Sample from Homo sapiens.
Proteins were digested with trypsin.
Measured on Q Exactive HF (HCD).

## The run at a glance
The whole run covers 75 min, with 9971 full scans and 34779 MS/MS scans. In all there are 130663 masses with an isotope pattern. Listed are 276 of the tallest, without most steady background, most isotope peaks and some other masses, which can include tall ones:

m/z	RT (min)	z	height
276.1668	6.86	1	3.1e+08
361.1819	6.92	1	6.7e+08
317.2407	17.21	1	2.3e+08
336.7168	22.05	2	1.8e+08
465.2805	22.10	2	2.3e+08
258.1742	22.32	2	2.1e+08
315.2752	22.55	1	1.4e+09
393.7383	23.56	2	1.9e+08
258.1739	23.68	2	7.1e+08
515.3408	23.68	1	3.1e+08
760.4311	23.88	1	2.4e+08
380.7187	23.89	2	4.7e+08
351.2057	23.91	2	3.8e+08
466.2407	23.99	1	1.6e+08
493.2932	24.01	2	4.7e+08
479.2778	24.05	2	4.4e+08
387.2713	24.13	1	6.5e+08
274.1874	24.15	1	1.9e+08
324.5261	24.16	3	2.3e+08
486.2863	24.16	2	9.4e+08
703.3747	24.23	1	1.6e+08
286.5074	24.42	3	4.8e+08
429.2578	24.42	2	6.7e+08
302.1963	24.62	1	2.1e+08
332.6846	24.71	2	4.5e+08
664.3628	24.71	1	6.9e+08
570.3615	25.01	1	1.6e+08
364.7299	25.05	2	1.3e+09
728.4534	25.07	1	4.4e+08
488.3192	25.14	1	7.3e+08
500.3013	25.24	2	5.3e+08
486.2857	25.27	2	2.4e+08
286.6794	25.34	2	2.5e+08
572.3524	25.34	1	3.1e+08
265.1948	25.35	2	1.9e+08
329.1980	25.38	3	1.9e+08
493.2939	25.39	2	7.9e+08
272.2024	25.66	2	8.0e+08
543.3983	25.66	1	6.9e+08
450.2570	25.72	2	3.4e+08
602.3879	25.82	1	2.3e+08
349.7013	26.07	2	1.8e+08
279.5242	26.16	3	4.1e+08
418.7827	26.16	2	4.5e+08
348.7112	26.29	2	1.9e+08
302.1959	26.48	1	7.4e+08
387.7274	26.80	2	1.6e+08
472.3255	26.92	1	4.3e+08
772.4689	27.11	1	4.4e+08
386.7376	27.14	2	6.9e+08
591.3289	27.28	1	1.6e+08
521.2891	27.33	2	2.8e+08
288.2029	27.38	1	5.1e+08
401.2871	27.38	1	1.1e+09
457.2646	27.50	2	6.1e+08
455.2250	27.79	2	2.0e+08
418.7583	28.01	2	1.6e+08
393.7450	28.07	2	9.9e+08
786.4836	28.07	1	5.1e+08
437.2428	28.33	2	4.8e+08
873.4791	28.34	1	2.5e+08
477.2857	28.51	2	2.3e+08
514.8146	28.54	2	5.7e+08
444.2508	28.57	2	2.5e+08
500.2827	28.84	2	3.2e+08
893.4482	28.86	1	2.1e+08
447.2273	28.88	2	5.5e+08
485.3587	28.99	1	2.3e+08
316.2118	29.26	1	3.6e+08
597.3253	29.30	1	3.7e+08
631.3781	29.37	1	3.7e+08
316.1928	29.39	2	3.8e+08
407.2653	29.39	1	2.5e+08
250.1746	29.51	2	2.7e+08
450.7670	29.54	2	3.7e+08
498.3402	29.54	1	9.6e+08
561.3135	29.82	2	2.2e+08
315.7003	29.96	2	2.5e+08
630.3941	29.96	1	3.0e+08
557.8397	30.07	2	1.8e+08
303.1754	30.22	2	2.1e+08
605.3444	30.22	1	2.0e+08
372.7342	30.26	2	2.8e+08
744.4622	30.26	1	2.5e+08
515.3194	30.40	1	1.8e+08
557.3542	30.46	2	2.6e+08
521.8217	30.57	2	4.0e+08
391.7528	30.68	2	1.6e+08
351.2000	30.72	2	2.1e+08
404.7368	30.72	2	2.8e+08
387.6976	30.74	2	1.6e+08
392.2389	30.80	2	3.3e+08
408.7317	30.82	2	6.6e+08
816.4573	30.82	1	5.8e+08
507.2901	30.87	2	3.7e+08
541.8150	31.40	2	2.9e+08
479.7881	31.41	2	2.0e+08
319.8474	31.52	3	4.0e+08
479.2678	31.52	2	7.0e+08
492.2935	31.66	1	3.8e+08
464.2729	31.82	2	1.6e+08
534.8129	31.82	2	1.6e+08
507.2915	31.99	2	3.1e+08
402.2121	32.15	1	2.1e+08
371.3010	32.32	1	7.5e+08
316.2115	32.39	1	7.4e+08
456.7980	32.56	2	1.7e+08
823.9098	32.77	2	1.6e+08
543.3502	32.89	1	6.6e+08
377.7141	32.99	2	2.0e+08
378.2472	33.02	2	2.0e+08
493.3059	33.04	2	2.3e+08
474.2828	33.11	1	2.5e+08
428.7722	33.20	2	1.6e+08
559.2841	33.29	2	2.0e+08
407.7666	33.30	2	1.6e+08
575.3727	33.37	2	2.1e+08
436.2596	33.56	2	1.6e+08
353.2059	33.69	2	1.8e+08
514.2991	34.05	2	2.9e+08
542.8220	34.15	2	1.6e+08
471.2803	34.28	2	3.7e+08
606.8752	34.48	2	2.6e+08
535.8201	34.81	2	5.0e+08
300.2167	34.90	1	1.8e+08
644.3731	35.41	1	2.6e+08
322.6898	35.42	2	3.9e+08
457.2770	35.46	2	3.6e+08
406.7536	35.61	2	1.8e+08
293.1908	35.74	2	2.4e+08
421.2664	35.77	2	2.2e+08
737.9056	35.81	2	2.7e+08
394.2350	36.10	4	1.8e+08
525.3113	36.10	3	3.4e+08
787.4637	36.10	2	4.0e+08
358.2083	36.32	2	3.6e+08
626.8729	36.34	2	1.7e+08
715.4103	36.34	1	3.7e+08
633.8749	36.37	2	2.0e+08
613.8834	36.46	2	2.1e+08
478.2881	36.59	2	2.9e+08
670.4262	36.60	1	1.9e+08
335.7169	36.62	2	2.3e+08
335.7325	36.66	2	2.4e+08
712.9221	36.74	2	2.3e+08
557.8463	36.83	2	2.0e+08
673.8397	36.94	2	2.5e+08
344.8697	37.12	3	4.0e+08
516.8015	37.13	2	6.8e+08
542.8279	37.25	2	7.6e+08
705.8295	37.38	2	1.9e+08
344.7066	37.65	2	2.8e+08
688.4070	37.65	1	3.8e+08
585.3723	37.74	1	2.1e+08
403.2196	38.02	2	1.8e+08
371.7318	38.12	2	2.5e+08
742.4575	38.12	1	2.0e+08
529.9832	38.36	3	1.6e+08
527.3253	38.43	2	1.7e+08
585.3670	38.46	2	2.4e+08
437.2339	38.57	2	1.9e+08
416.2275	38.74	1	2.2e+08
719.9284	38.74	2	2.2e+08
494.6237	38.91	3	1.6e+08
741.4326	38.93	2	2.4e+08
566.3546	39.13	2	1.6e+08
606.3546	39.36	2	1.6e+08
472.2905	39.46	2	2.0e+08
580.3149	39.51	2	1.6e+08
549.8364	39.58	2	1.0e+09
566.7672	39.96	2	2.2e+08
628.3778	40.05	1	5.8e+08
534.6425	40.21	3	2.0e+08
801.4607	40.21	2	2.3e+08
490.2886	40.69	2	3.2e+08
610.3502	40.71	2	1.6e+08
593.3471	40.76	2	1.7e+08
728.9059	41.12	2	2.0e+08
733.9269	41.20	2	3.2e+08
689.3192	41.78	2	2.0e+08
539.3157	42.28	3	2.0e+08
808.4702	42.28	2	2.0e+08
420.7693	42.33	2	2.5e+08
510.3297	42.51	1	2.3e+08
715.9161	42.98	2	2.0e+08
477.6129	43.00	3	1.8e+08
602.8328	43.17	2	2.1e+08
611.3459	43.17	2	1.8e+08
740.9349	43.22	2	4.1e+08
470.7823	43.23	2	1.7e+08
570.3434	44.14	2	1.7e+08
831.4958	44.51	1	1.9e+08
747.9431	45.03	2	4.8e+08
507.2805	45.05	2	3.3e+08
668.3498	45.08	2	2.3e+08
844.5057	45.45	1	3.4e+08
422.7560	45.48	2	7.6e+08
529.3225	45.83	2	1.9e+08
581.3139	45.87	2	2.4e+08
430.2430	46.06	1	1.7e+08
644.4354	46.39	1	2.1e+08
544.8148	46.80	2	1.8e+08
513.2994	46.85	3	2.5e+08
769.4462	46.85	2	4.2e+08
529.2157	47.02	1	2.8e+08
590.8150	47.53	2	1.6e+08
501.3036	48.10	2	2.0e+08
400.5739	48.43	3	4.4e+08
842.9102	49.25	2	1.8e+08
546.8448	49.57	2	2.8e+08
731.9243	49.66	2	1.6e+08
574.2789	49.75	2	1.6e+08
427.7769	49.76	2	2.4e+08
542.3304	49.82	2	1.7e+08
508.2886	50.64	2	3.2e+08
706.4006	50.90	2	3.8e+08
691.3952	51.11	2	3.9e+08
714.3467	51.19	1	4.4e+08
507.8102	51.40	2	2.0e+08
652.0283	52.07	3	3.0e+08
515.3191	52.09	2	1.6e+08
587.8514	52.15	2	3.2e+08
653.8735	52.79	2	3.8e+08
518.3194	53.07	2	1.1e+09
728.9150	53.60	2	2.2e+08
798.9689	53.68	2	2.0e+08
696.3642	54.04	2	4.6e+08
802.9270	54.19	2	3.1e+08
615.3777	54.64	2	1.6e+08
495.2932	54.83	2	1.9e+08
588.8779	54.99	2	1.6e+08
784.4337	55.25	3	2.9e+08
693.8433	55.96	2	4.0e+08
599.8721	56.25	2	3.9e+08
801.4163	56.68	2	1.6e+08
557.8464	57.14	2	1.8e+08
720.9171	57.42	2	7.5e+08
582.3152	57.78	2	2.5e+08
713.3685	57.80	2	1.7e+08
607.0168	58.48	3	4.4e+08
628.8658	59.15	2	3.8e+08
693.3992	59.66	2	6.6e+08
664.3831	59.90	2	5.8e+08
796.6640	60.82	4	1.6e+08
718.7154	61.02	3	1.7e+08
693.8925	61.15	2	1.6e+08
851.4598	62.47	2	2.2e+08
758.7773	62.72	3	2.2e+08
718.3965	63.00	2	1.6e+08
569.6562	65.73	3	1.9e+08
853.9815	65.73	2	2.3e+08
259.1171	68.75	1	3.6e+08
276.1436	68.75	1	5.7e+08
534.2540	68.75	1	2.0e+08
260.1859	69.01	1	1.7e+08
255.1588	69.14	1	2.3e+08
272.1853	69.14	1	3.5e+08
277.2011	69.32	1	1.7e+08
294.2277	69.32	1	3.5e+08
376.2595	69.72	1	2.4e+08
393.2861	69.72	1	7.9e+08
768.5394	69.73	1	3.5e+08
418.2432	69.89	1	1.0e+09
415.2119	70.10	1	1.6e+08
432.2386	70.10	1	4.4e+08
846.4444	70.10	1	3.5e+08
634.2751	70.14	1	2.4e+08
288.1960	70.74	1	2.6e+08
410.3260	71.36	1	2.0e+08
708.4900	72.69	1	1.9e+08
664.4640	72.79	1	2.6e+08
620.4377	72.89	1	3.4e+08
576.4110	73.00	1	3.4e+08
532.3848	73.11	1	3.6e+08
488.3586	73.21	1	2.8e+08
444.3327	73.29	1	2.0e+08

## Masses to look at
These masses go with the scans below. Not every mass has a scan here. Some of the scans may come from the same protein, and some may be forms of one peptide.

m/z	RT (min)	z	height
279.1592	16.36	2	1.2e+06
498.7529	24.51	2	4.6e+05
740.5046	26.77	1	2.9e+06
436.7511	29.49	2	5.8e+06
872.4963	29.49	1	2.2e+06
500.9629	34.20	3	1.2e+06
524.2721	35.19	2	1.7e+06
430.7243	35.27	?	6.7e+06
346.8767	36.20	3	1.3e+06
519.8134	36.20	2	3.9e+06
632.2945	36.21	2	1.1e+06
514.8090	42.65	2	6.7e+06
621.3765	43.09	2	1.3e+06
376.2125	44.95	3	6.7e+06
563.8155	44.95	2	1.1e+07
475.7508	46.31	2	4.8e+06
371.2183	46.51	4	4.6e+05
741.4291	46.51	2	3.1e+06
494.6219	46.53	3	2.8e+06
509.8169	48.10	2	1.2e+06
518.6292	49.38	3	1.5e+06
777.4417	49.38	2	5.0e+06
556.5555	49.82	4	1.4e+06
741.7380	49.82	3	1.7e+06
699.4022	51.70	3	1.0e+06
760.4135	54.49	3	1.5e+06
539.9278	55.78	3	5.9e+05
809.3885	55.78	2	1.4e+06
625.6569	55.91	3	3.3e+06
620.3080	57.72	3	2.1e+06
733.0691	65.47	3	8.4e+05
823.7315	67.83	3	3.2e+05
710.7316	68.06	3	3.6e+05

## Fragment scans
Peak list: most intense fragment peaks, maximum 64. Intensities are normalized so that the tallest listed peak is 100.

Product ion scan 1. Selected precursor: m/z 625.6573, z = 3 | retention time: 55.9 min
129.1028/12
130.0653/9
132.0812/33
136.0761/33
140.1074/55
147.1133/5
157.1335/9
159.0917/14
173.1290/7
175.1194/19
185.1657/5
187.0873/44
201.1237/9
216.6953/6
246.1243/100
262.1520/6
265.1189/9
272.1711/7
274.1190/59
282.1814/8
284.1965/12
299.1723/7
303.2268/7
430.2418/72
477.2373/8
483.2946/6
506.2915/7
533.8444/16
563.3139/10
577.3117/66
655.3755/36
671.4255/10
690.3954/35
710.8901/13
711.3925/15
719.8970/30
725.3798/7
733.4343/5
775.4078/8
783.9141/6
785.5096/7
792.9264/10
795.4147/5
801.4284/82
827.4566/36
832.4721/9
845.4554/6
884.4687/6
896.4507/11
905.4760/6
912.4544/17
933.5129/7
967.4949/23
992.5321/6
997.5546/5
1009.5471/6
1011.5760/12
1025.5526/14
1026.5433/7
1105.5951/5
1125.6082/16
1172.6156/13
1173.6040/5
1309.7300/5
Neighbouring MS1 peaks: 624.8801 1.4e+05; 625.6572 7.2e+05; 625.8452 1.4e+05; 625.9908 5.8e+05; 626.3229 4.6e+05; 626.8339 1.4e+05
Fragment annotation: a2 at 246.12; y12++ at 801.43; y4 at 430.24; y5 at 577.31; b2 at 274.12; y7 at 827.46; y10++ at 655.38; y6 at 690.40; imm. Y at 136.08; y11++ at 719.90; y1 at 175.12; y11-H2O++ iso1 at 711.39; imm. W at 159.09; y11-H2O++ at 710.89; y8 at 1011.58; y9++ at 563.31; internal-YEK[Propionyl] at 477.24; y8++ at 506.29; internal-K[Propionyl]N at 299.17; internal-K[Propionyl]NK[Propionyl] at 483.29; y2 at 262.15; y10 at 1309.73
Call: SWYEK[Propionyl]NK[Propionyl]HIFPASR
Confidence in the match: 0.90
Other candidates: n/a

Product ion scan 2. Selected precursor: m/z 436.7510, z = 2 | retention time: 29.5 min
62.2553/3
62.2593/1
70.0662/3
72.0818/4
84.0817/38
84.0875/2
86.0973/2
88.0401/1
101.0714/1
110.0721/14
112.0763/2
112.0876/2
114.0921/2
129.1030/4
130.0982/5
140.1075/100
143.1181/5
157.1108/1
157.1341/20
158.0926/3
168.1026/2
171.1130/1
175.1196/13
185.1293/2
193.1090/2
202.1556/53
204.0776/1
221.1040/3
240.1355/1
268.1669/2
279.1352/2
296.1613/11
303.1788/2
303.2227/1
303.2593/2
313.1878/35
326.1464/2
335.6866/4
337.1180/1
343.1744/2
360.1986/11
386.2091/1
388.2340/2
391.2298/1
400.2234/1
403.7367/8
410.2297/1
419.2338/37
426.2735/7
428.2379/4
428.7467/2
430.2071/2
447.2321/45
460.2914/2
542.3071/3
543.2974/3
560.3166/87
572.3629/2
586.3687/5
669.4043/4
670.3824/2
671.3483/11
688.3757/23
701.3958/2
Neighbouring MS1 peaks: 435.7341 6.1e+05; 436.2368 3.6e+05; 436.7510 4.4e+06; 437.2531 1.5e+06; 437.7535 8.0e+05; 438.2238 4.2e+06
Fragment annotation: y5 at 560.32; y4 at 447.23; b2 at 313.19; y6 at 688.38; a1 at 157.13; y1 at 175.12; y6-NH3 at 671.35; y3 at 360.20; b2-NH3 at 296.16; b3 at 426.27; prec-NH3++ at 428.24; y6-H2O++ at 335.69; y5-H2O at 542.31; y1-NH3 at 158.09; imm. L/I at 86.10; imm. R-NH3 at 112.09; y3-NH3 at 343.17; y4-NH3 at 430.21; y2 at 303.18; imm. Q at 101.07
Call: K[Propionyl]QLSGQR
Confidence in the match: 0.90
Other candidates: n/a

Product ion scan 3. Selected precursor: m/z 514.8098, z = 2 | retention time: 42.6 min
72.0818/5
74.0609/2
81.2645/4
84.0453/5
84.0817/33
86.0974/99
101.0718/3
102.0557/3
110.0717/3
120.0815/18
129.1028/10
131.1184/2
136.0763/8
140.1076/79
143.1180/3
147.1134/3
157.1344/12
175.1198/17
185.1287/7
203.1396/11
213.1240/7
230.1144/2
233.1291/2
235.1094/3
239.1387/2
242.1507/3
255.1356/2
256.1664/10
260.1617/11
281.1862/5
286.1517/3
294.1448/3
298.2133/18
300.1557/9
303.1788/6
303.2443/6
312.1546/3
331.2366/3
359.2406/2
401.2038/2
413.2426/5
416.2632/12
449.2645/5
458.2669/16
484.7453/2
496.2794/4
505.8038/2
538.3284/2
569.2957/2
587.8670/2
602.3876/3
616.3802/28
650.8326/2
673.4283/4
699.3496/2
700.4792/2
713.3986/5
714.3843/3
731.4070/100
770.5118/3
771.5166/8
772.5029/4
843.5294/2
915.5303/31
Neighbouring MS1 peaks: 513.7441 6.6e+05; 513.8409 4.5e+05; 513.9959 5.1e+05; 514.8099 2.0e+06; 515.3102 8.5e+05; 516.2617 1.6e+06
Fragment annotation: y6 at 731.41; imm. L/I at 86.10; y7 at 915.53; y5 at 616.38; b2 at 298.21; y1 at 175.12; y7++ at 458.27; y3 at 416.26; internal-K[Propionyl]D at 300.16; y2 at 303.18; imm. V at 72.08; y6-H2O at 713.40; y7-H2O++ at 449.26; b3 at 413.24; imm. Q-NH3 at 84.05; b2-NH3 at 281.19; b4-H2O at 496.28; y2-NH3 at 286.15; y6-NH3 at 714.38; imm. Q at 101.07; internal-LQ at 242.15; prec-H2O++ at 505.80; internal-K[Propionyl]DT at 401.20; imm. T at 74.06
Call: IK[Propionyl]DTVLQR
Confidence in the match: 0.90
Other candidates: n/a

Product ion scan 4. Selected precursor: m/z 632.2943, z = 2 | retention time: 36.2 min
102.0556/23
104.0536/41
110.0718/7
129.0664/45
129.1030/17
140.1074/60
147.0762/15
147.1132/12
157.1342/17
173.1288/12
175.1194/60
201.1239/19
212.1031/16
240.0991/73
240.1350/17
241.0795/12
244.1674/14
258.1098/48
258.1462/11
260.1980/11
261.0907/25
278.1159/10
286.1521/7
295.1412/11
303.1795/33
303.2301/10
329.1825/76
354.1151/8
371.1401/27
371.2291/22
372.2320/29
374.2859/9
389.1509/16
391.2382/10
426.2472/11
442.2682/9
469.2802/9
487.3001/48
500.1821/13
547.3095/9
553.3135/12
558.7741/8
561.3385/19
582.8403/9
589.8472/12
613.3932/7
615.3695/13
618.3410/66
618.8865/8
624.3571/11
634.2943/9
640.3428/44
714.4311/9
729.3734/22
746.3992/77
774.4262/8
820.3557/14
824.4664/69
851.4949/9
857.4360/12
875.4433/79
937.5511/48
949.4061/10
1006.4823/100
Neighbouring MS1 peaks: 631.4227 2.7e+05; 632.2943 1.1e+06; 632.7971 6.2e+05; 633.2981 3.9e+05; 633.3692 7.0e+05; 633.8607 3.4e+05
Fragment annotation: y7 at 1006.48; y6 at 875.44; y5 at 746.40; b2-H2O at 240.10; y4 at 618.34; y1 at 175.12; b2 at 258.11; y3 at 487.30; imm. M at 104.05; y2 at 303.18; b3-H2O at 371.14; internal-ME at 261.09; a1 at 102.06; y5-NH3 at 729.37; b3 at 389.15; b4-H2O at 500.18; y6-H2O at 857.44; b2-NH3 at 241.08; y8-H2O++ at 558.77; y2-NH3 at 286.15
Call: EQMEQMK[Propionyl]QR
Confidence in the match: 0.90
Other candidates: n/a

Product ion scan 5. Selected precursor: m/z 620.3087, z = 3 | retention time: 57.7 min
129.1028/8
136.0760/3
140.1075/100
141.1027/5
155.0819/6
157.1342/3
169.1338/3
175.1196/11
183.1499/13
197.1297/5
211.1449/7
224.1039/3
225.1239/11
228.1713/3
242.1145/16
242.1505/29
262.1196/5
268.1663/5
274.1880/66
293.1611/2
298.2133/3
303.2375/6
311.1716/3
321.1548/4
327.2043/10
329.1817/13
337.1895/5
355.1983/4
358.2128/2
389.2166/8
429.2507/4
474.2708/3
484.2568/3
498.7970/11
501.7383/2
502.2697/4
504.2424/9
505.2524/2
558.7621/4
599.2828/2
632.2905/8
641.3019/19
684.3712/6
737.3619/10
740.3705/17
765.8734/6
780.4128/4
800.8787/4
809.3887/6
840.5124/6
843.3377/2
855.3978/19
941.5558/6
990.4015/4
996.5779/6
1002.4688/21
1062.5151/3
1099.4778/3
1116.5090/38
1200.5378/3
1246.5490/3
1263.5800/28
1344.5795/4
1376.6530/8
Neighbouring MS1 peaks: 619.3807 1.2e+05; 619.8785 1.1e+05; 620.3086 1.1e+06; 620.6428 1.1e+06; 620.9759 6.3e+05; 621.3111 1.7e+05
Fragment annotation: y2 at 274.19; y9 at 1116.51; b2 at 242.15; y10 at 1263.58; y8 at 1002.47; y7 at 855.40; y5 at 641.30; y6 at 740.37; internal-SGP at 242.11; internal-PL-CO at 183.15; b3 at 329.18; y1 at 175.12; b2-NH3 at 225.12; y12++ at 737.36; y4 at 504.24; y10++ at 632.29; y11 at 1376.65; y3 at 389.22; internal-PL at 211.14; internal-GP at 155.08; y13++ at 765.87; y14++ at 809.39; internal-FN at 262.12; internal-GPL at 268.17; y5++ at 321.15; internal-SGPL at 355.20; y9++ at 558.76; y14-NH3++ at 800.88; internal-SGP-H2O at 224.10; y9-NH3 at 1099.48; y10-NH3 at 1246.55; b3-H2O at 311.17; internal-PLF at 358.21; y8++ at 501.74
Call: GK[Propionyl]SGPLFNFDVHDDVR
Confidence in the match: 0.90
Other candidates: n/a

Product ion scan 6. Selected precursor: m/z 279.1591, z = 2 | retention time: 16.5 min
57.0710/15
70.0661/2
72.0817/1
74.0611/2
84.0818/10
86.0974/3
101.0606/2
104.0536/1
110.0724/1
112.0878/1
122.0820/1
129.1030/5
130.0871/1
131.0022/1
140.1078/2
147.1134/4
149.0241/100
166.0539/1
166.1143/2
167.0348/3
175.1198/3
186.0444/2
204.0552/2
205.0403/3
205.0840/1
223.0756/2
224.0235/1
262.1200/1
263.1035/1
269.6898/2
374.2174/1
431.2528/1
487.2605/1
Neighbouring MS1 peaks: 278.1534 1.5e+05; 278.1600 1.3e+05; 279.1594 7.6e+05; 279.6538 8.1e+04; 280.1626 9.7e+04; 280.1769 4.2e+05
Fragment annotation: nothing assigned
Call: unknown

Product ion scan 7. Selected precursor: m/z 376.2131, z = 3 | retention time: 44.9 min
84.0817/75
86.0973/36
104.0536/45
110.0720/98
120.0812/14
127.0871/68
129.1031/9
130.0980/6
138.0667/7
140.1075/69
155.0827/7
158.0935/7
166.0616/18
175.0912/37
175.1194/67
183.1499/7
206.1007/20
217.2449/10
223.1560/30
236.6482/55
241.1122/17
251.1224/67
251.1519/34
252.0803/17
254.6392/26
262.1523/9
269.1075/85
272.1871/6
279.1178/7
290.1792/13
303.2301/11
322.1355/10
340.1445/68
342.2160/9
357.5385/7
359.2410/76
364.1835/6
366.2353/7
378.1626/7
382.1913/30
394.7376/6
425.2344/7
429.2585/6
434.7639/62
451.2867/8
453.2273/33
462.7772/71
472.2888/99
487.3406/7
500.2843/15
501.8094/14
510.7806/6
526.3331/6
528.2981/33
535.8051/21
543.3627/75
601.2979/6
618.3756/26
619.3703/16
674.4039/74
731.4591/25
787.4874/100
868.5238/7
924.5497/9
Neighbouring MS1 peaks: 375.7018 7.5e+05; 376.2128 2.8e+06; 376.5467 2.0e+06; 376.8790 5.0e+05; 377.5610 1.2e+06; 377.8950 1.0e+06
Fragment annotation: y5 at 787.49; imm. H at 110.07; internal-MH at 269.11; y2 at 359.24; y3 at 543.36; y4 at 674.40; y6++ at 462.78; b3 at 340.14; y1 at 175.12; imm. M at 104.05; a2 at 175.09; imm. L/I at 86.10; internal-HL at 251.15; y7++ at 528.30; b4 at 453.23; internal-HL-CO at 223.16; internal-MHL at 382.19; internal-MH-CO at 241.11; b3-H2O at 322.14; y6 at 924.55; y2-NH3 at 342.22; a4 at 425.23; y1-NH3 at 158.09; y3++ at 272.19; y3-NH3 at 526.33
Call: AMHLMK[Propionyl]K[Propionyl]R
Confidence in the match: 0.90
Other candidates: n/a

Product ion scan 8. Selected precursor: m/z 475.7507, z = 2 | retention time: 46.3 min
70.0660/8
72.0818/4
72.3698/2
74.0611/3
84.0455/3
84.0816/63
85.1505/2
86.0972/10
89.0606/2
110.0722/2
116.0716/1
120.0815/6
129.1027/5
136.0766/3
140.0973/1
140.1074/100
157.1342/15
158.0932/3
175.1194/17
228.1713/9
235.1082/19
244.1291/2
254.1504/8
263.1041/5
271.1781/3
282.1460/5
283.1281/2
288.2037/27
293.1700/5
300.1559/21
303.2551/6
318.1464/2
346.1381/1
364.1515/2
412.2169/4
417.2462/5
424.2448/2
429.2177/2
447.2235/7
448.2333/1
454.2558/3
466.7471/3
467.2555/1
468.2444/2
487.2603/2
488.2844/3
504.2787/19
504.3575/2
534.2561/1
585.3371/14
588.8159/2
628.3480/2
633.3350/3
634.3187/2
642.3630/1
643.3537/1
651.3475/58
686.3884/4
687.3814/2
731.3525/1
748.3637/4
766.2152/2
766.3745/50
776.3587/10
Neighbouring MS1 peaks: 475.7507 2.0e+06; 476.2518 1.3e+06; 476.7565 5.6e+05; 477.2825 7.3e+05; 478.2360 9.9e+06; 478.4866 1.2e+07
Fragment annotation: imm. K-NH3 at 84.08; y5 at 651.35; y6 at 766.37; y2 at 288.20; b2 at 300.16; y4 at 504.28; internal-FS at 235.11; y1 at 175.12; a1 at 157.13; imm. L/I at 86.10; b3 at 447.22; imm. F at 120.08; y3 at 417.25; b2-H2O at 282.15; internal-DF at 263.10; y6-H2O at 748.36; y5-H2O at 633.34; y2-NH3 at 271.18; imm. E-H2O at 84.05; y1-NH3 at 158.09; prec-H2O++ at 466.75; y5-NH3 at 634.32; internal-FSE at 364.15; y4-NH3++ at 244.13; b3-H2O at 429.22; b2-NH3 at 283.13; internal-FSE-H2O at 346.14; b4 at 534.26
Call: [Propionyl]-KDFSELR
Confidence in the match: 0.50
Other candidates: K[Propionyl]DFSELR (0.40)

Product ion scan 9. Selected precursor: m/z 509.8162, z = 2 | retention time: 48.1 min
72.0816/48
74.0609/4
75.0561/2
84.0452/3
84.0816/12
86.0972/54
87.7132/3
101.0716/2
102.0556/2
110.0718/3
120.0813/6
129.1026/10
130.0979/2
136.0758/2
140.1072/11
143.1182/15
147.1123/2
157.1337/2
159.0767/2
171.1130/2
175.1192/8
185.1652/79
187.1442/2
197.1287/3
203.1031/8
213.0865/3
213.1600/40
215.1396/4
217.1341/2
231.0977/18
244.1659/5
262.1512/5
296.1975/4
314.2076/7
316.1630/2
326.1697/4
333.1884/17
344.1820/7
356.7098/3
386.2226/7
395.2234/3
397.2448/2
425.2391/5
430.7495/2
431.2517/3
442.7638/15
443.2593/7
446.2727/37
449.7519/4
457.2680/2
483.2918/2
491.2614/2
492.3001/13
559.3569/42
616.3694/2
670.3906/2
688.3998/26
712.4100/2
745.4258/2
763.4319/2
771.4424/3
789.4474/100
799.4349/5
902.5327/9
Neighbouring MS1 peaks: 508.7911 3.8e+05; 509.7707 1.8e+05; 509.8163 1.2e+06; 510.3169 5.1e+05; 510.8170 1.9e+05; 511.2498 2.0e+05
Fragment annotation: nothing assigned
Call: unidentified

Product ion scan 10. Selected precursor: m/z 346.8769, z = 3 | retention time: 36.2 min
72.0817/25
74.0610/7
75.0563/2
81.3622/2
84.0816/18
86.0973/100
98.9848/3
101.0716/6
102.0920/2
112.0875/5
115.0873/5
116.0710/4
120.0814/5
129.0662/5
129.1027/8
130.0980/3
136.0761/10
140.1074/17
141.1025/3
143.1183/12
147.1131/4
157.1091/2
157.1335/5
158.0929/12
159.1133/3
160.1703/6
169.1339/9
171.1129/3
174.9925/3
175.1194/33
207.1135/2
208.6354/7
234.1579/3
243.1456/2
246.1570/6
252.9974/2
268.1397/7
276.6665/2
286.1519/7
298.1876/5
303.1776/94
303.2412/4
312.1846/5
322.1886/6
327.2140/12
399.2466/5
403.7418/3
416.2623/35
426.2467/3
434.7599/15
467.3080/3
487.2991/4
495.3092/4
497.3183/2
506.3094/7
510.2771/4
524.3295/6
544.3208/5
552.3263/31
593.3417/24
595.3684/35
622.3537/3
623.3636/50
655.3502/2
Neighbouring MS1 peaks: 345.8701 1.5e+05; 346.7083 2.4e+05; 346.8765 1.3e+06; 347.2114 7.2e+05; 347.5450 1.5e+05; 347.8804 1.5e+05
Fragment annotation: imm. L/I at 86.10; y3 at 303.18; b7 at 623.36; a7 at 595.37; y4 at 416.26; y1 at 175.12; b6 at 552.33; y9++ at 434.76; a2 at 143.12; y1-NH3 at 158.09; b3 at 327.21; y4++ at 208.64; y3-NH3 at 286.15; y2 at 246.16; a6 at 524.33; internal-AG-CO at 101.07; b7++ at 312.18; internal-AG at 129.07; imm. R-NH3 at 112.09; y6 at 544.32; y5 at 487.30; b5 at 495.31; b2 at 171.11; y9-NH3++ at 426.25; a5 at 467.31; b6++ at 276.67; y1-H2O at 157.11
Call: GIRPAGALGAR
Confidence in the match: 0.99
Other candidates: n/a

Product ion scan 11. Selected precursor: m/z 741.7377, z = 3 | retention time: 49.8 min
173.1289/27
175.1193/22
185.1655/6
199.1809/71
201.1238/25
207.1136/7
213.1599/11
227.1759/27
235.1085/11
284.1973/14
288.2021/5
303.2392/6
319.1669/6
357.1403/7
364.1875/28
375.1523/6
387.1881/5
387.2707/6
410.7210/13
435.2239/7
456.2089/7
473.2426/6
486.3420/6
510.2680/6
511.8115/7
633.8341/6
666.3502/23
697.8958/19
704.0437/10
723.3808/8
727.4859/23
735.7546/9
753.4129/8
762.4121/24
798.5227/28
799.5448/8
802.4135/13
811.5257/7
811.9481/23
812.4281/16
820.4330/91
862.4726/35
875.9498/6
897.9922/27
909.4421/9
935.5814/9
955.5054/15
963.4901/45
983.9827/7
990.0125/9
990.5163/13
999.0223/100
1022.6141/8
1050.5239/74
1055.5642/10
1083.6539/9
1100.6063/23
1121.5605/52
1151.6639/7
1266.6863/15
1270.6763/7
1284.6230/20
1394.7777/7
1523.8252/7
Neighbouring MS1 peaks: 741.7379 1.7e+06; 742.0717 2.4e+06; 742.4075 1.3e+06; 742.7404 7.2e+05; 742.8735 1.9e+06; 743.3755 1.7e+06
Fragment annotation: y18++ at 999.02; a2 at 199.18; y15++ at 862.47; y7 at 798.52; y16++ at 897.99; b2 at 227.18; internal-LS-CO at 173.13; internal-LS at 201.12; y13++ at 762.41; y6 at 727.49; y18+++ at 666.35; y14++ at 811.95; y1 at 175.12; y12++ at 697.90; y17++ at 955.51; y11 at 1266.69; internal-K[Propionyl]V at 284.20; y18-NH3++ at 990.52; internal-VL at 213.16; y19++ at 1055.56; y19+++ at 704.04; y8 at 935.58; y18-H2O++ at 990.01; y9 at 1022.61; y13-H2O++ at 753.41; y13 at 1523.83; y10 at 1151.66; y9++ at 511.81; y12 at 1394.78; y4 at 486.34; y3 at 387.27; internal-VL-CO at 185.17; internal-SDAT at 375.15; internal-LSDA at 387.19; y2 at 288.20
Call: LLSDATVEKDESHAGK[Propionyl]VVLR
Confidence in the match: 0.85
Other candidates: n/a

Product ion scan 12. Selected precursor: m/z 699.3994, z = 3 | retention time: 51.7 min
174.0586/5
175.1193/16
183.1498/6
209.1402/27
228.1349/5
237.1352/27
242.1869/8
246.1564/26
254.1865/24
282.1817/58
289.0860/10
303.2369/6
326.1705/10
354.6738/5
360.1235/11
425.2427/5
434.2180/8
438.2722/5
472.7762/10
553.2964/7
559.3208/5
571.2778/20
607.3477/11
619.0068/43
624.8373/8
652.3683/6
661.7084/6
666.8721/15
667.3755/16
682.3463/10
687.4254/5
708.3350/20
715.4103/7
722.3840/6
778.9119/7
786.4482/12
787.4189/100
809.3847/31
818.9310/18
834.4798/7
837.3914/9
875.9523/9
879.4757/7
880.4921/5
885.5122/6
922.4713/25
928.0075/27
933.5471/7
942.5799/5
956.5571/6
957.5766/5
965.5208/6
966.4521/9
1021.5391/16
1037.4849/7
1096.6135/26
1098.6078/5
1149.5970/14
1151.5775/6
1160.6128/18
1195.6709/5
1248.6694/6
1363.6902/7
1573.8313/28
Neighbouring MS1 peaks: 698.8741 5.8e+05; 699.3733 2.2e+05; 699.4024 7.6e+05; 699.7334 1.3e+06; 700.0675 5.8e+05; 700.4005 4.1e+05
Fragment annotation: y13++ at 787.42; internal-PK[Propionyl] at 282.18; y15+++ at 619.01; y6 at 809.38; y13 at 1573.83; y15++ at 928.01; y7 at 922.47; internal-PK[Propionyl]-CO at 254.19; y4 at 571.28; y5 at 708.34; y8 at 1021.54; y1 at 175.12; y9 at 1149.60; internal-PK[Propionyl]PID at 607.35; y11++ at 682.35; internal-PID at 326.17; b2 at 242.19; y3 at 434.22; y10++ at 624.84; y13-NH3++ at 778.91; y14++ at 879.48; y11 at 1363.69; internal-PIDVQ at 553.30; y16+++ at 661.71; y10 at 1248.67; internal-PIDVQV at 652.37; internal-VQ at 228.13; y5++ at 354.67; internal-PIDV at 425.24
Call: LKPK[Propionyl]PIDVQVITHHMQR
Confidence in the match: 0.90
Other candidates: n/a

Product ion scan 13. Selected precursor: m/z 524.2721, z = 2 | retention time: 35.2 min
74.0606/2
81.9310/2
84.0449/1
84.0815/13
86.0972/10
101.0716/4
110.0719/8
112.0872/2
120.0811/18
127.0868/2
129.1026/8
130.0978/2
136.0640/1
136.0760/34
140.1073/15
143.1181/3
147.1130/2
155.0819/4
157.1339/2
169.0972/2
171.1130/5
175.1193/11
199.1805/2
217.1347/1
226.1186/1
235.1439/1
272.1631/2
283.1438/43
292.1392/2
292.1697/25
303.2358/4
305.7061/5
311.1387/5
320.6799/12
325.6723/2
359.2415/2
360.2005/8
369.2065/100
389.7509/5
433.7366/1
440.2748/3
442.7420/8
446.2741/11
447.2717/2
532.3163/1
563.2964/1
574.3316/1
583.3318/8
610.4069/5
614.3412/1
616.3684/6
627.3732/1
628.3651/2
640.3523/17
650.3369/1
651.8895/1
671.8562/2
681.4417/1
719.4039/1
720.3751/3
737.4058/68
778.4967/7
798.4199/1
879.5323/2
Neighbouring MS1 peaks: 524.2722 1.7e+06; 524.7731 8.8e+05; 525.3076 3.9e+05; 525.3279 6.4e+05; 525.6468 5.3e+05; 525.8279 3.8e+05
Fragment annotation: y6++ at 369.21; y6 at 737.41; a2 at 283.14; imm. Y at 136.08; y4++ at 292.17; imm. F at 120.08; y5 at 640.35; y5++ at 320.68; y3 at 446.27; y1 at 175.12; y7++ at 442.74; imm. H at 110.07; y4 at 583.33; y6-H2O++ at 360.20; b2 at 311.14; internal-PG at 155.08; y6-NH3 at 720.38; internal-SK[Propionyl] at 272.16; internal-PGH at 292.14; internal-PG-CO at 127.09; y2 at 359.24; imm. R-NH3 at 112.09; y7-H2O++ at 433.74; internal-PGHSK[Propionyl] at 563.30
Call: YFPGHSK[Propionyl]R
Confidence in the match: 0.90
Other candidates: n/a

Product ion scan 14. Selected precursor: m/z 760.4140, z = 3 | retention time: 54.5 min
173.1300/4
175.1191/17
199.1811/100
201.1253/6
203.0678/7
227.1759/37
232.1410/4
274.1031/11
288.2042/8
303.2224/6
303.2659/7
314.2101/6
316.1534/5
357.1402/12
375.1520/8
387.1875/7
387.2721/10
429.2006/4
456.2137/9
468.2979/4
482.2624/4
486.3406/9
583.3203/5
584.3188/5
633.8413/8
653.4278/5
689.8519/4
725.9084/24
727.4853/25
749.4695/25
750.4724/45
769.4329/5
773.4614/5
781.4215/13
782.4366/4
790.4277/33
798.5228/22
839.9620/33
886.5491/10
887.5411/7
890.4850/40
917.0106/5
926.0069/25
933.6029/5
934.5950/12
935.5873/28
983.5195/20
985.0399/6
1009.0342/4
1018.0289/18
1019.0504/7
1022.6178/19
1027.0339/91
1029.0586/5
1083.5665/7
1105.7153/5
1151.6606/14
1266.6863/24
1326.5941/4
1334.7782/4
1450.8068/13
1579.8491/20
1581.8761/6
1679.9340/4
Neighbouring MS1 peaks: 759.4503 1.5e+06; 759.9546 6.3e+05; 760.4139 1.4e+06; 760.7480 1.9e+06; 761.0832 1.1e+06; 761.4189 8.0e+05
Compared with scan 11, the neutral mass is about 56.03 Da heavier. Shared peaks include scan 11's y3, y4, y6, y7, y8, y9, y10 and y11. Moved by the same mass, divided by the ion's charge: scan 11's y12 to 1450.81, y12++ to 725.91, y13 to 1579.85, y13++ to 790.43, y14++ to 839.96.
Fragment annotation: a2 at 199.18; y18++ at 1027.03; y15++ at 890.49; b2 at 227.18; y14++ at 839.96; y13++ at 790.43; y8 at 935.59; y16++ at 926.01; y6 at 727.49; y11 at 1266.69; y12++ at 725.91; y7 at 798.52; y13 at 1579.85; y17++ at 983.52; y9 at 1022.62; y18-H2O++ at 1018.03; y1 at 175.12; y10 at 1151.66; y13-H2O++ at 781.42; y12 at 1450.81; internal-SDA at 274.10; y3 at 387.27; y4 at 486.34; internal-SDAT at 375.15; y2 at 288.20; y11++ at 633.84; y19++ at 1083.57; internal-LSDA at 387.19; internal-SD at 203.07; internal-LS at 201.13; b3 at 314.21; y16-H2O++ at 917.01; internal-LSD at 316.15; internal-LS-CO at 173.13; internal-EK[Propionyl]D at 429.20; y8++ at 468.30; b5-H2O at 482.26
Call: LLSDATVEK[Propionyl]DESHAGK[Propionyl]VVLR
Confidence in the match: 0.90
Other candidates: n/a

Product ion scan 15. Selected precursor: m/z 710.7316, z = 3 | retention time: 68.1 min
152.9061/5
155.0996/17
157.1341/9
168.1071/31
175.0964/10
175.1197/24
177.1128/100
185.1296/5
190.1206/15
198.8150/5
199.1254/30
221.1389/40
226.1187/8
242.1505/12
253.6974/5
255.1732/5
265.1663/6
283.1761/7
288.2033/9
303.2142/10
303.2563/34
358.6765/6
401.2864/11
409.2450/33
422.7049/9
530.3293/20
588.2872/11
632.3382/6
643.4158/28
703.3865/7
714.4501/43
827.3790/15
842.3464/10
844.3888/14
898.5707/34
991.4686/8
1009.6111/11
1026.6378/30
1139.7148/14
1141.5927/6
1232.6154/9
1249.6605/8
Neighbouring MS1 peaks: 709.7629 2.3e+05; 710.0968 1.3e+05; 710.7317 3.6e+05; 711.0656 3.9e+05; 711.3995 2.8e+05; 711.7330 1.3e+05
Fragment annotation: y6 at 714.45; y7 at 898.57; y8 at 1026.64; y5 at 643.42; y1 at 175.12; y4 at 530.33; b7-NH3 at 827.38; b7 at 844.39; y9 at 1139.71; b2 at 242.15; y3 at 401.29; y8-NH3 at 1009.61; b5 at 588.29; y2 at 288.20; a1 at 157.13; b7++ at 422.70; b10 at 1232.62; b8 at 991.47; b6++ at 358.68; b1 at 185.13
Call: [Propionyl]-KGNTMQQFLQK[Propionyl]ALEILR
Confidence in the match: 0.65
Other candidates: K[Propionyl]GNTMQQFLQK[Propionyl]ALEILR (0.25)

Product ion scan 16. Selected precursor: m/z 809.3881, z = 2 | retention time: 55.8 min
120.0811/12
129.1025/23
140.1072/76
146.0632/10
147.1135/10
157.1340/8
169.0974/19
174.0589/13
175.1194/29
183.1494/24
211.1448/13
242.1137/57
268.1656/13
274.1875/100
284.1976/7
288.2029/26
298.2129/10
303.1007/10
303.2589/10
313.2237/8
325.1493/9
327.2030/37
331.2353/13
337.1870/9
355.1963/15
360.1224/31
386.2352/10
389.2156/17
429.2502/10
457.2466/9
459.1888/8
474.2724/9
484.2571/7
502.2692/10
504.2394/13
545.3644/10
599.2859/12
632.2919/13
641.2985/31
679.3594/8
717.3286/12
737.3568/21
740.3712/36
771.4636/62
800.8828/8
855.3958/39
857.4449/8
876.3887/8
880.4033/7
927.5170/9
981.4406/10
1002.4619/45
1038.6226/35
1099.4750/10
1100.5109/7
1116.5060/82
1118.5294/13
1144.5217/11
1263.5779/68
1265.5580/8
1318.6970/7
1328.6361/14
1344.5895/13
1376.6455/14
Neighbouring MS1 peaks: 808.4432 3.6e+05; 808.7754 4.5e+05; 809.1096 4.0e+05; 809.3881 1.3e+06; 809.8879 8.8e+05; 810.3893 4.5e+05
Compared with scan 5, the neutral mass is about 241.14 Da lighter. Recurring here: that scan's y6, y7, y8, y9, y10, y10++, y11 and y12++.
Fragment annotation: y2 at 274.19; y9 at 1116.51; y10 at 1263.58; b3 at 242.11; y8 at 1002.46; y7 at 855.40; a4 at 327.20; y6 at 740.37; y5 at 641.30; y1 at 175.12; internal-PL-CO at 183.15; y12++ at 737.36; y3 at 389.22; b4 at 355.20; y11 at 1376.65; internal-GPL at 268.17; internal-PL at 211.14; y10++ at 632.29; y4 at 504.24; b12 at 1344.59; imm. F at 120.08; b6-NH3 at 599.29; y9-NH3 at 1099.48; b5 at 502.27; b4-H2O at 337.19; a5 at 474.27; prec-NH3++ at 800.88; b5-H2O at 484.26
Call: SGPLFNFDVHDDVR
Confidence in the match: 0.99
Other candidates: n/a

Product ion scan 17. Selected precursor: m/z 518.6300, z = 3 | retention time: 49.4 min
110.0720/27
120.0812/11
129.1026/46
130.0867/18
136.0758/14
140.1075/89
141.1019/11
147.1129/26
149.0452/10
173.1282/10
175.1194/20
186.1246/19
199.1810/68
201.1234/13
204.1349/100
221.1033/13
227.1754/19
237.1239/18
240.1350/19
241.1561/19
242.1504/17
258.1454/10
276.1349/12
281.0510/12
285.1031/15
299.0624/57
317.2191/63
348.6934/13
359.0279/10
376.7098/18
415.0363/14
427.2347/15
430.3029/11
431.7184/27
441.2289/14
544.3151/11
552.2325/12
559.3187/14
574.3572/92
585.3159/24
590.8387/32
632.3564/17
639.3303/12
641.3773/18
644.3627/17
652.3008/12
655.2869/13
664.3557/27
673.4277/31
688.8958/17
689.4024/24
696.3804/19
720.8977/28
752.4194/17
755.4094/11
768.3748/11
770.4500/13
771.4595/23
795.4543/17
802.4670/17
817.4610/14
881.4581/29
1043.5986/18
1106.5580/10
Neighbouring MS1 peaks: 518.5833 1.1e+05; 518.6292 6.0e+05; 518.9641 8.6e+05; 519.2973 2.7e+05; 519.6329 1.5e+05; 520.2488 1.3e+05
Fragment annotation: y2 at 204.13; y6 at 574.36; a2 at 199.18; y3 at 317.22; y1-H2O at 129.10; y11++ at 590.84; y7 at 673.43; b7 at 881.46; y13++ at 720.90; imm. H at 110.07; y12++ at 664.36; y1 at 147.11; y13-CH4SO++ iso1 at 689.40; internal-GSI-H2O at 240.14; b2 at 227.18; y2-H2O at 186.12; b6++ at 376.71; y1-NH3 at 130.09; b6 at 752.42; y8 at 802.47; y13-CH4SO++ at 688.90; internal-GK[Propionyl] at 242.15; y12-CH4SO++ at 632.36; internal-M[Oxidation]H at 285.10; b7-CH4SO at 817.46; b7++ at 441.23; internal-SI at 201.12; y4 at 430.30; internal-GSI at 258.15; internal-SI-CO at 173.13; b10-H2O at 1106.56
Call: LLM[Oxidation]HGK[Propionyl]EVGSIIGK
Confidence in the match: 0.90
Other candidates: n/a

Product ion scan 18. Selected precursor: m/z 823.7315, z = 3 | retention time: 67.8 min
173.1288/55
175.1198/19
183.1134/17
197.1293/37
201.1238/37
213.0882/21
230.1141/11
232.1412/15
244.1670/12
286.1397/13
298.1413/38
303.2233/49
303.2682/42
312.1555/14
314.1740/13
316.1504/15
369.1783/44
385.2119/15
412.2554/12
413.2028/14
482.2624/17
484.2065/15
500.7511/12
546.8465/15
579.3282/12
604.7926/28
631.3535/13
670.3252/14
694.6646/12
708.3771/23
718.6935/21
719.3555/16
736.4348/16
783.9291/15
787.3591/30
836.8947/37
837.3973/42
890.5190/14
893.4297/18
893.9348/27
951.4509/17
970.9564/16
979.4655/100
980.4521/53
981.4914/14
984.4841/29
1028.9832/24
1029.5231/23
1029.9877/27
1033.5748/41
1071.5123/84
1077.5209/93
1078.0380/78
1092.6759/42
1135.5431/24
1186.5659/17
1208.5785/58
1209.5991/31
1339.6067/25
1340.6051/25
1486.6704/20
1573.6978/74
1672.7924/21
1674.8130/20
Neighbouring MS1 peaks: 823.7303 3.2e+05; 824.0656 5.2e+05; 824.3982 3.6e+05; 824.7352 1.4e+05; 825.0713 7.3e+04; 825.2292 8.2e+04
Fragment annotation: y16++ at 979.47; y18++ at 1077.52; y8 at 1071.51; y12 at 1573.70; y9 at 1208.58; a2 at 173.13; internal-DPVG at 369.18; y6 at 837.40; b3-H2O at 298.14; y13++ at 836.89; b2 at 201.12; internal-PV at 197.13; y12++ at 787.36; y7 at 984.48; y9++ at 604.79; y14++ iso1 at 893.93; y10 iso1 at 1340.61; y10 at 1339.61; y17++ at 1028.98; y5 at 708.38; internal-DP at 213.09; y13 at 1672.79; y11 at 1486.67; y1 at 175.12; y14++ at 893.43; b2-H2O at 183.11; internal-PVGDI at 482.26; y16-NH3++ at 970.96; b3 at 316.15; y2 at 232.14; a4 at 385.21; b4 at 413.20; internal-DPV at 312.16; internal-EK[Propionyl] at 314.17; internal-GDI at 286.14; y4 at 579.33
Call: VTDPVGDIVSFMHSFEEK[Propionyl]YGR
Confidence in the match: 0.85
Other candidates: n/a

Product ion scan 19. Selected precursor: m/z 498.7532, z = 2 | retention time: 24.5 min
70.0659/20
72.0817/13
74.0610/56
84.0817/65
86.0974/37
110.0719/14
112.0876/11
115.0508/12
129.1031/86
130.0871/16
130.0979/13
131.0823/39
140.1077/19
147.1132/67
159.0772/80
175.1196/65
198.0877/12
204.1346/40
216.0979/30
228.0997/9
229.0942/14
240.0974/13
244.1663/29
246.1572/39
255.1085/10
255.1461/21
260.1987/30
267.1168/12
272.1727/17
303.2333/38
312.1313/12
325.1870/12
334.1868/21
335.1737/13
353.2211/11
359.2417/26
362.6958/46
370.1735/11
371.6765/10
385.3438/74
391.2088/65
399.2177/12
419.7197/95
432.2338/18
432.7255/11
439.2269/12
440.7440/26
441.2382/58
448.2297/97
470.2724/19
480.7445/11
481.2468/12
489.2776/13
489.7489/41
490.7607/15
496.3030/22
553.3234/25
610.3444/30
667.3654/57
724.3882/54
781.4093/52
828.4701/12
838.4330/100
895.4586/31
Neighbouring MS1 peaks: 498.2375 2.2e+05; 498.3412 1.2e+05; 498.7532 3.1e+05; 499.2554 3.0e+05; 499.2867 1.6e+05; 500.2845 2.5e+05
Fragment annotation: y10 at 838.43; y11++ at 448.23; y10++ at 419.72; b2 at 159.08; y1 at 175.12; y9++ at 391.21; y7 at 667.37; a1 at 74.06; y8 at 724.39; y9 at 781.41; y8++ at 362.70; prec-H2O++ at 489.75; y2 at 246.16; a2 at 131.08; imm. L/I at 86.10; y11 at 895.46; y6 at 610.34; b3 at 216.10; y3 at 359.24; y5 at 553.32; y4 at 496.30; y7++ at 334.19; imm. H at 110.07; internal-GGGG at 229.09; b3-H2O at 198.09; internal-GG at 115.05; b5-H2O at 312.13; imm. R-NH3 at 112.09; b4-H2O at 255.11
Call: TGGGGGGGHLAR
Confidence in the match: 0.99
Other candidates: n/a

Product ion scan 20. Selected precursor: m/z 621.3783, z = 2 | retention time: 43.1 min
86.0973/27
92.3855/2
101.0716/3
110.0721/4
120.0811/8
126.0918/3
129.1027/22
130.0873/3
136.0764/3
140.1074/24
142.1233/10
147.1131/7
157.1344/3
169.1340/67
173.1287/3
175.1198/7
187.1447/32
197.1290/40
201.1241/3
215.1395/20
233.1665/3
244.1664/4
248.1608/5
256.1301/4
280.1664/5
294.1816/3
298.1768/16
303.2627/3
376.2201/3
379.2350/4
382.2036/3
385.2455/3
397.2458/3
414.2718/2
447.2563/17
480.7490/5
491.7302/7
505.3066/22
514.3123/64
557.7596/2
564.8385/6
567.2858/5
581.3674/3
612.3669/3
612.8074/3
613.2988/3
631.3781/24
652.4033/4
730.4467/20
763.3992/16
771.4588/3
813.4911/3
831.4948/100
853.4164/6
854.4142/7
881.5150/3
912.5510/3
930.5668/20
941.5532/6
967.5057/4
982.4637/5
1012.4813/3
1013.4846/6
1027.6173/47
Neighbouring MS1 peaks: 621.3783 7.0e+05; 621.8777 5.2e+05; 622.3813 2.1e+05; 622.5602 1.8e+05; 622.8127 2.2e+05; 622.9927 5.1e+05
Fragment annotation: y7 at 831.49; y9++ at 514.31; y9 at 1027.62; b2-H2O at 197.13; a2 at 187.14; imm. L/I at 86.10; y5 at 631.38; y1-H2O at 129.10; y9-H2O++ at 505.31; y8 at 930.57; b2 at 215.14; y6 at 730.45; y4 at 447.26; internal-TPV at 298.18; y1 at 147.11; y10++ at 564.84; y2 at 248.16; internal-TPV-H2O at 280.17; internal-PVTVK[Propionyl]A at 652.40; y3 at 376.22; internal-PVTV at 397.25; internal-VT at 201.12; internal-TVK[Propionyl] at 385.25; y1-NH3 at 130.09; imm. Q at 101.07; y8-H2O at 912.55; y7-H2O at 813.49; internal-VT-CO at 173.13; internal-PVTVK[Propionyl] at 581.37; prec-H2O++ at 612.37; b3-H2O at 294.18
Call: ITPVTVK[Propionyl]AQTK
Confidence in the match: 0.90
Other candidates: n/a

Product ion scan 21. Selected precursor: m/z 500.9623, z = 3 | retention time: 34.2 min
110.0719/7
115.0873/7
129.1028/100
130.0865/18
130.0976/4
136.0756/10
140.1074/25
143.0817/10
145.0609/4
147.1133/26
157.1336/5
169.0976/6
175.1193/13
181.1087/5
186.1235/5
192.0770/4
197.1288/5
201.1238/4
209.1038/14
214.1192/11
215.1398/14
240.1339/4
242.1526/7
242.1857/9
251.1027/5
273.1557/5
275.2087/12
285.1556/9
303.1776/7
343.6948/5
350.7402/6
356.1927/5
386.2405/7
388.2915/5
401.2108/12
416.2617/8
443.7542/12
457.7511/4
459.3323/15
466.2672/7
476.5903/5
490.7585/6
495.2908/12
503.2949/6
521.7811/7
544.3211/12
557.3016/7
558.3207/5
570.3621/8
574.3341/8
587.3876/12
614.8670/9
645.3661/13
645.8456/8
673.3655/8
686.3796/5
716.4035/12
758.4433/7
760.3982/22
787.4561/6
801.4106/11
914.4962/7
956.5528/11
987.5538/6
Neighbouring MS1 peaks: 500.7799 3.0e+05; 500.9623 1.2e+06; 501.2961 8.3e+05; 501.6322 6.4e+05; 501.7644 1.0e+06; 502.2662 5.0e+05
Fragment annotation: nothing assigned
Call: not identified

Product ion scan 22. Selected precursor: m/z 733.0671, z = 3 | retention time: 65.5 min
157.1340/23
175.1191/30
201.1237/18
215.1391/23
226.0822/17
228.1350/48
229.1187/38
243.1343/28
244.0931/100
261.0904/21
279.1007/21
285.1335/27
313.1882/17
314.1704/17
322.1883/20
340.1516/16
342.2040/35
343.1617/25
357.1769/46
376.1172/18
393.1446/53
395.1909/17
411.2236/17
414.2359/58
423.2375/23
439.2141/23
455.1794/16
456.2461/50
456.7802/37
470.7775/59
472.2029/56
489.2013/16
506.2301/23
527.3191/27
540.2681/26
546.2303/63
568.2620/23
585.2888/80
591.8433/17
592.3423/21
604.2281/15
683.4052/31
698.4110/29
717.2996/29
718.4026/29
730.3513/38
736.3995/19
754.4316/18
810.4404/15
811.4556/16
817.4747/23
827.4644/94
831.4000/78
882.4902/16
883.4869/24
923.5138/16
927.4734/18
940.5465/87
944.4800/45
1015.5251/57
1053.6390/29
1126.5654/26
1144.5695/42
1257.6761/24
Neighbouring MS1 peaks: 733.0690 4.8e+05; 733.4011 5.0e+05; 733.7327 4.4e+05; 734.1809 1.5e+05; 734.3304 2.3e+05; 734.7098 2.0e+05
Fragment annotation: b3 at 244.09; y8 at 940.55; y8++ at 470.78; internal-AGV at 228.14; b12 at 1144.57; y4++ at 229.12; y9 at 1053.64; b8 at 717.30; y9++ at 527.32; b12-H2O at 1126.57; b4 at 343.16; y4-H2O at 439.21; b3-H2O at 226.08; y8-NH3 at 923.51
Call: DAGVTESGLNVTLTIRLLMHG
Confidence in the match: 0.40
Other candidates: n/a

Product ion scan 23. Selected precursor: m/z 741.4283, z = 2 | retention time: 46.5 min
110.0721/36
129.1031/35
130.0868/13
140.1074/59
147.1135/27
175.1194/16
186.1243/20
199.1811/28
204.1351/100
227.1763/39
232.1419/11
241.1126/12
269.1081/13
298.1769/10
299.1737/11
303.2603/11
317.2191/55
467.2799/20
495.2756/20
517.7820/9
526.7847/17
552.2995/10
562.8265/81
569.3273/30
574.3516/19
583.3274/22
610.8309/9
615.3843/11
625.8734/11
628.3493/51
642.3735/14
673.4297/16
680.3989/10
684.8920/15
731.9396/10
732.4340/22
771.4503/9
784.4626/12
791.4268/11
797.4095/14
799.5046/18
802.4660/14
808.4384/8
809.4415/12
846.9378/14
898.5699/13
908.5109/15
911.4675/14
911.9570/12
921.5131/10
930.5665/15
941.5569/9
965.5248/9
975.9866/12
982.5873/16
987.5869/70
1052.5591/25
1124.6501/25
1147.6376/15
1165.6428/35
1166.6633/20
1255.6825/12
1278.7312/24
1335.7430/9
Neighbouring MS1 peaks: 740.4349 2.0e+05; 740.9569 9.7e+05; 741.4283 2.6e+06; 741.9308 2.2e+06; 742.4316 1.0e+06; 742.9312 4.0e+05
Against scan 17, the neutral mass is about 72.03 Da lighter. Shared peaks include that scan's b2, y1, y2, y3, y6, y7 and y8. Moved by the same mass, divided by the ion's charge: that scan's b6 to 680.40, b7 to 809.44, y12++ to 628.35, y13++ to 684.89.
Fragment annotation: y2 at 204.14; y11++ at 562.83; y10 at 987.59; y3 at 317.22; y12++ at 628.35; b2 at 227.18; imm. H at 110.07; y1-H2O at 129.10; b11 at 1165.64; a2 at 199.18; y1 at 147.11; y11 at 1124.65; b10 at 1052.56; b12 at 1278.73; prec-H2O++ at 732.43; b11++ at 583.33; a4 at 467.28; b4 at 495.28; y2-H2O at 186.12; y6 at 574.35; b10++ at 526.78; y7 at 673.43; b8 at 908.51; y13++ at 684.89; b11-H2O at 1147.64; y9 at 930.57; y8 at 802.47; internal-MH at 269.11; y1-NH3 at 130.09; b7 at 809.44; y8-H2O at 784.46; y12 at 1255.68; internal-MH-CO at 241.11; b7-H2O at 791.43; b6 at 680.40; b5 at 552.30; b10-H2O++ at 517.78; b9 at 965.52; b13 at 1335.74
Call: LLMHGKEVGSIIGK
Confidence in the match: 0.99
Other candidates: n/a

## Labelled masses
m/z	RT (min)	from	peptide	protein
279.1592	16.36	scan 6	no label	-
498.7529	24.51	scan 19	TGGGGGGGHLAR	BPTF
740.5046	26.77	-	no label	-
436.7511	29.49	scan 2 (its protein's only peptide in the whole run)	K[Propionyl]QLSGQR	FHL2 (rests on one peptide)
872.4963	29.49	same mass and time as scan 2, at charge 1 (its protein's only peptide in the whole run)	K[Propionyl]QLSGQR	FHL2 (rests on one peptide)
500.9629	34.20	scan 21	no label	-
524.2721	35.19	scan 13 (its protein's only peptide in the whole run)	YFPGHSK[Propionyl]R	WDR82 (rests on one peptide)
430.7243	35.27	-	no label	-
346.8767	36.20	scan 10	GIRPAGALGAR	PPOX
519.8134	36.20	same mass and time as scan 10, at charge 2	GIRPAGALGAR	PPOX
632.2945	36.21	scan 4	EQMEQMK[Propionyl]QR	FAM50A
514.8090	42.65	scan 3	IK[Propionyl]DTVLQR	GART
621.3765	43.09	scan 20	ITPVTVK[Propionyl]AQTK	NOLC1
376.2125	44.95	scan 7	AMHLMK[Propionyl]K[Propionyl]R	FAM50A
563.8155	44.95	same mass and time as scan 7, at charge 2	AMHLMK[Propionyl]K[Propionyl]R	FAM50A
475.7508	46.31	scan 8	[Propionyl]-KDFSELR (site uncertain)	FAM50A
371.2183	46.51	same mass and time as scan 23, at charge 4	LLMHGKEVGSIIGK	PCBP1 (or a close relative)
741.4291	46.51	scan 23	LLMHGKEVGSIIGK	PCBP1 (or a close relative)
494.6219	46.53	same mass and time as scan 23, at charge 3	LLMHGKEVGSIIGK	PCBP1 (or a close relative)
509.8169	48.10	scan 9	no label	-
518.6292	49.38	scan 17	LLM[Oxidation]HGK[Propionyl]EVGSIIGK	PCBP1 (or a close relative)
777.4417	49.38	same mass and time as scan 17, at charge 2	LLM[Oxidation]HGK[Propionyl]EVGSIIGK	PCBP1 (or a close relative)
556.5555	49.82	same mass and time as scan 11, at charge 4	LLSDATVEKDESHAGK[Propionyl]VVLR	FAM50A
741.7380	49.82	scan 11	LLSDATVEKDESHAGK[Propionyl]VVLR	FAM50A
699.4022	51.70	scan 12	LKPK[Propionyl]PIDVQVITHHMQR	ACTR3
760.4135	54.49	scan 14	LLSDATVEK[Propionyl]DESHAGK[Propionyl]VVLR	FAM50A
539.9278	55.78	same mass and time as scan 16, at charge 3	SGPLFNFDVHDDVR	FAM50A
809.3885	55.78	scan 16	SGPLFNFDVHDDVR	FAM50A
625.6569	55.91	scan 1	SWYEK[Propionyl]NK[Propionyl]HIFPASR	FAM50A (or a close relative)
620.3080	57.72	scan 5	GK[Propionyl]SGPLFNFDVHDDVR	FAM50A
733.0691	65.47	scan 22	DAGVTESGLNVTLTIRLLMHG (only a guess)	PCBP1, if the peptide is right
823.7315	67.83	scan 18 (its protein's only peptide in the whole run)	VTDPVGDIVSFMHSFEEK[Propionyl]YGR	FAF2 (rests on one peptide)
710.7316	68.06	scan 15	[Propionyl]-KGNTMQQFLQK[Propionyl]ALEILR (site uncertain)	FAM50A

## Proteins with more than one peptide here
- Scans 1, 4, 5, 7, 8, 11, 14, 15 and 16: 8 peptides of Protein FAM50A (FAM50A, Q14320). These scans cover residues 14-21, 26-34, 219-242 and 274-323 of its 339 residues. 1 of the peptides could also come from a close relative.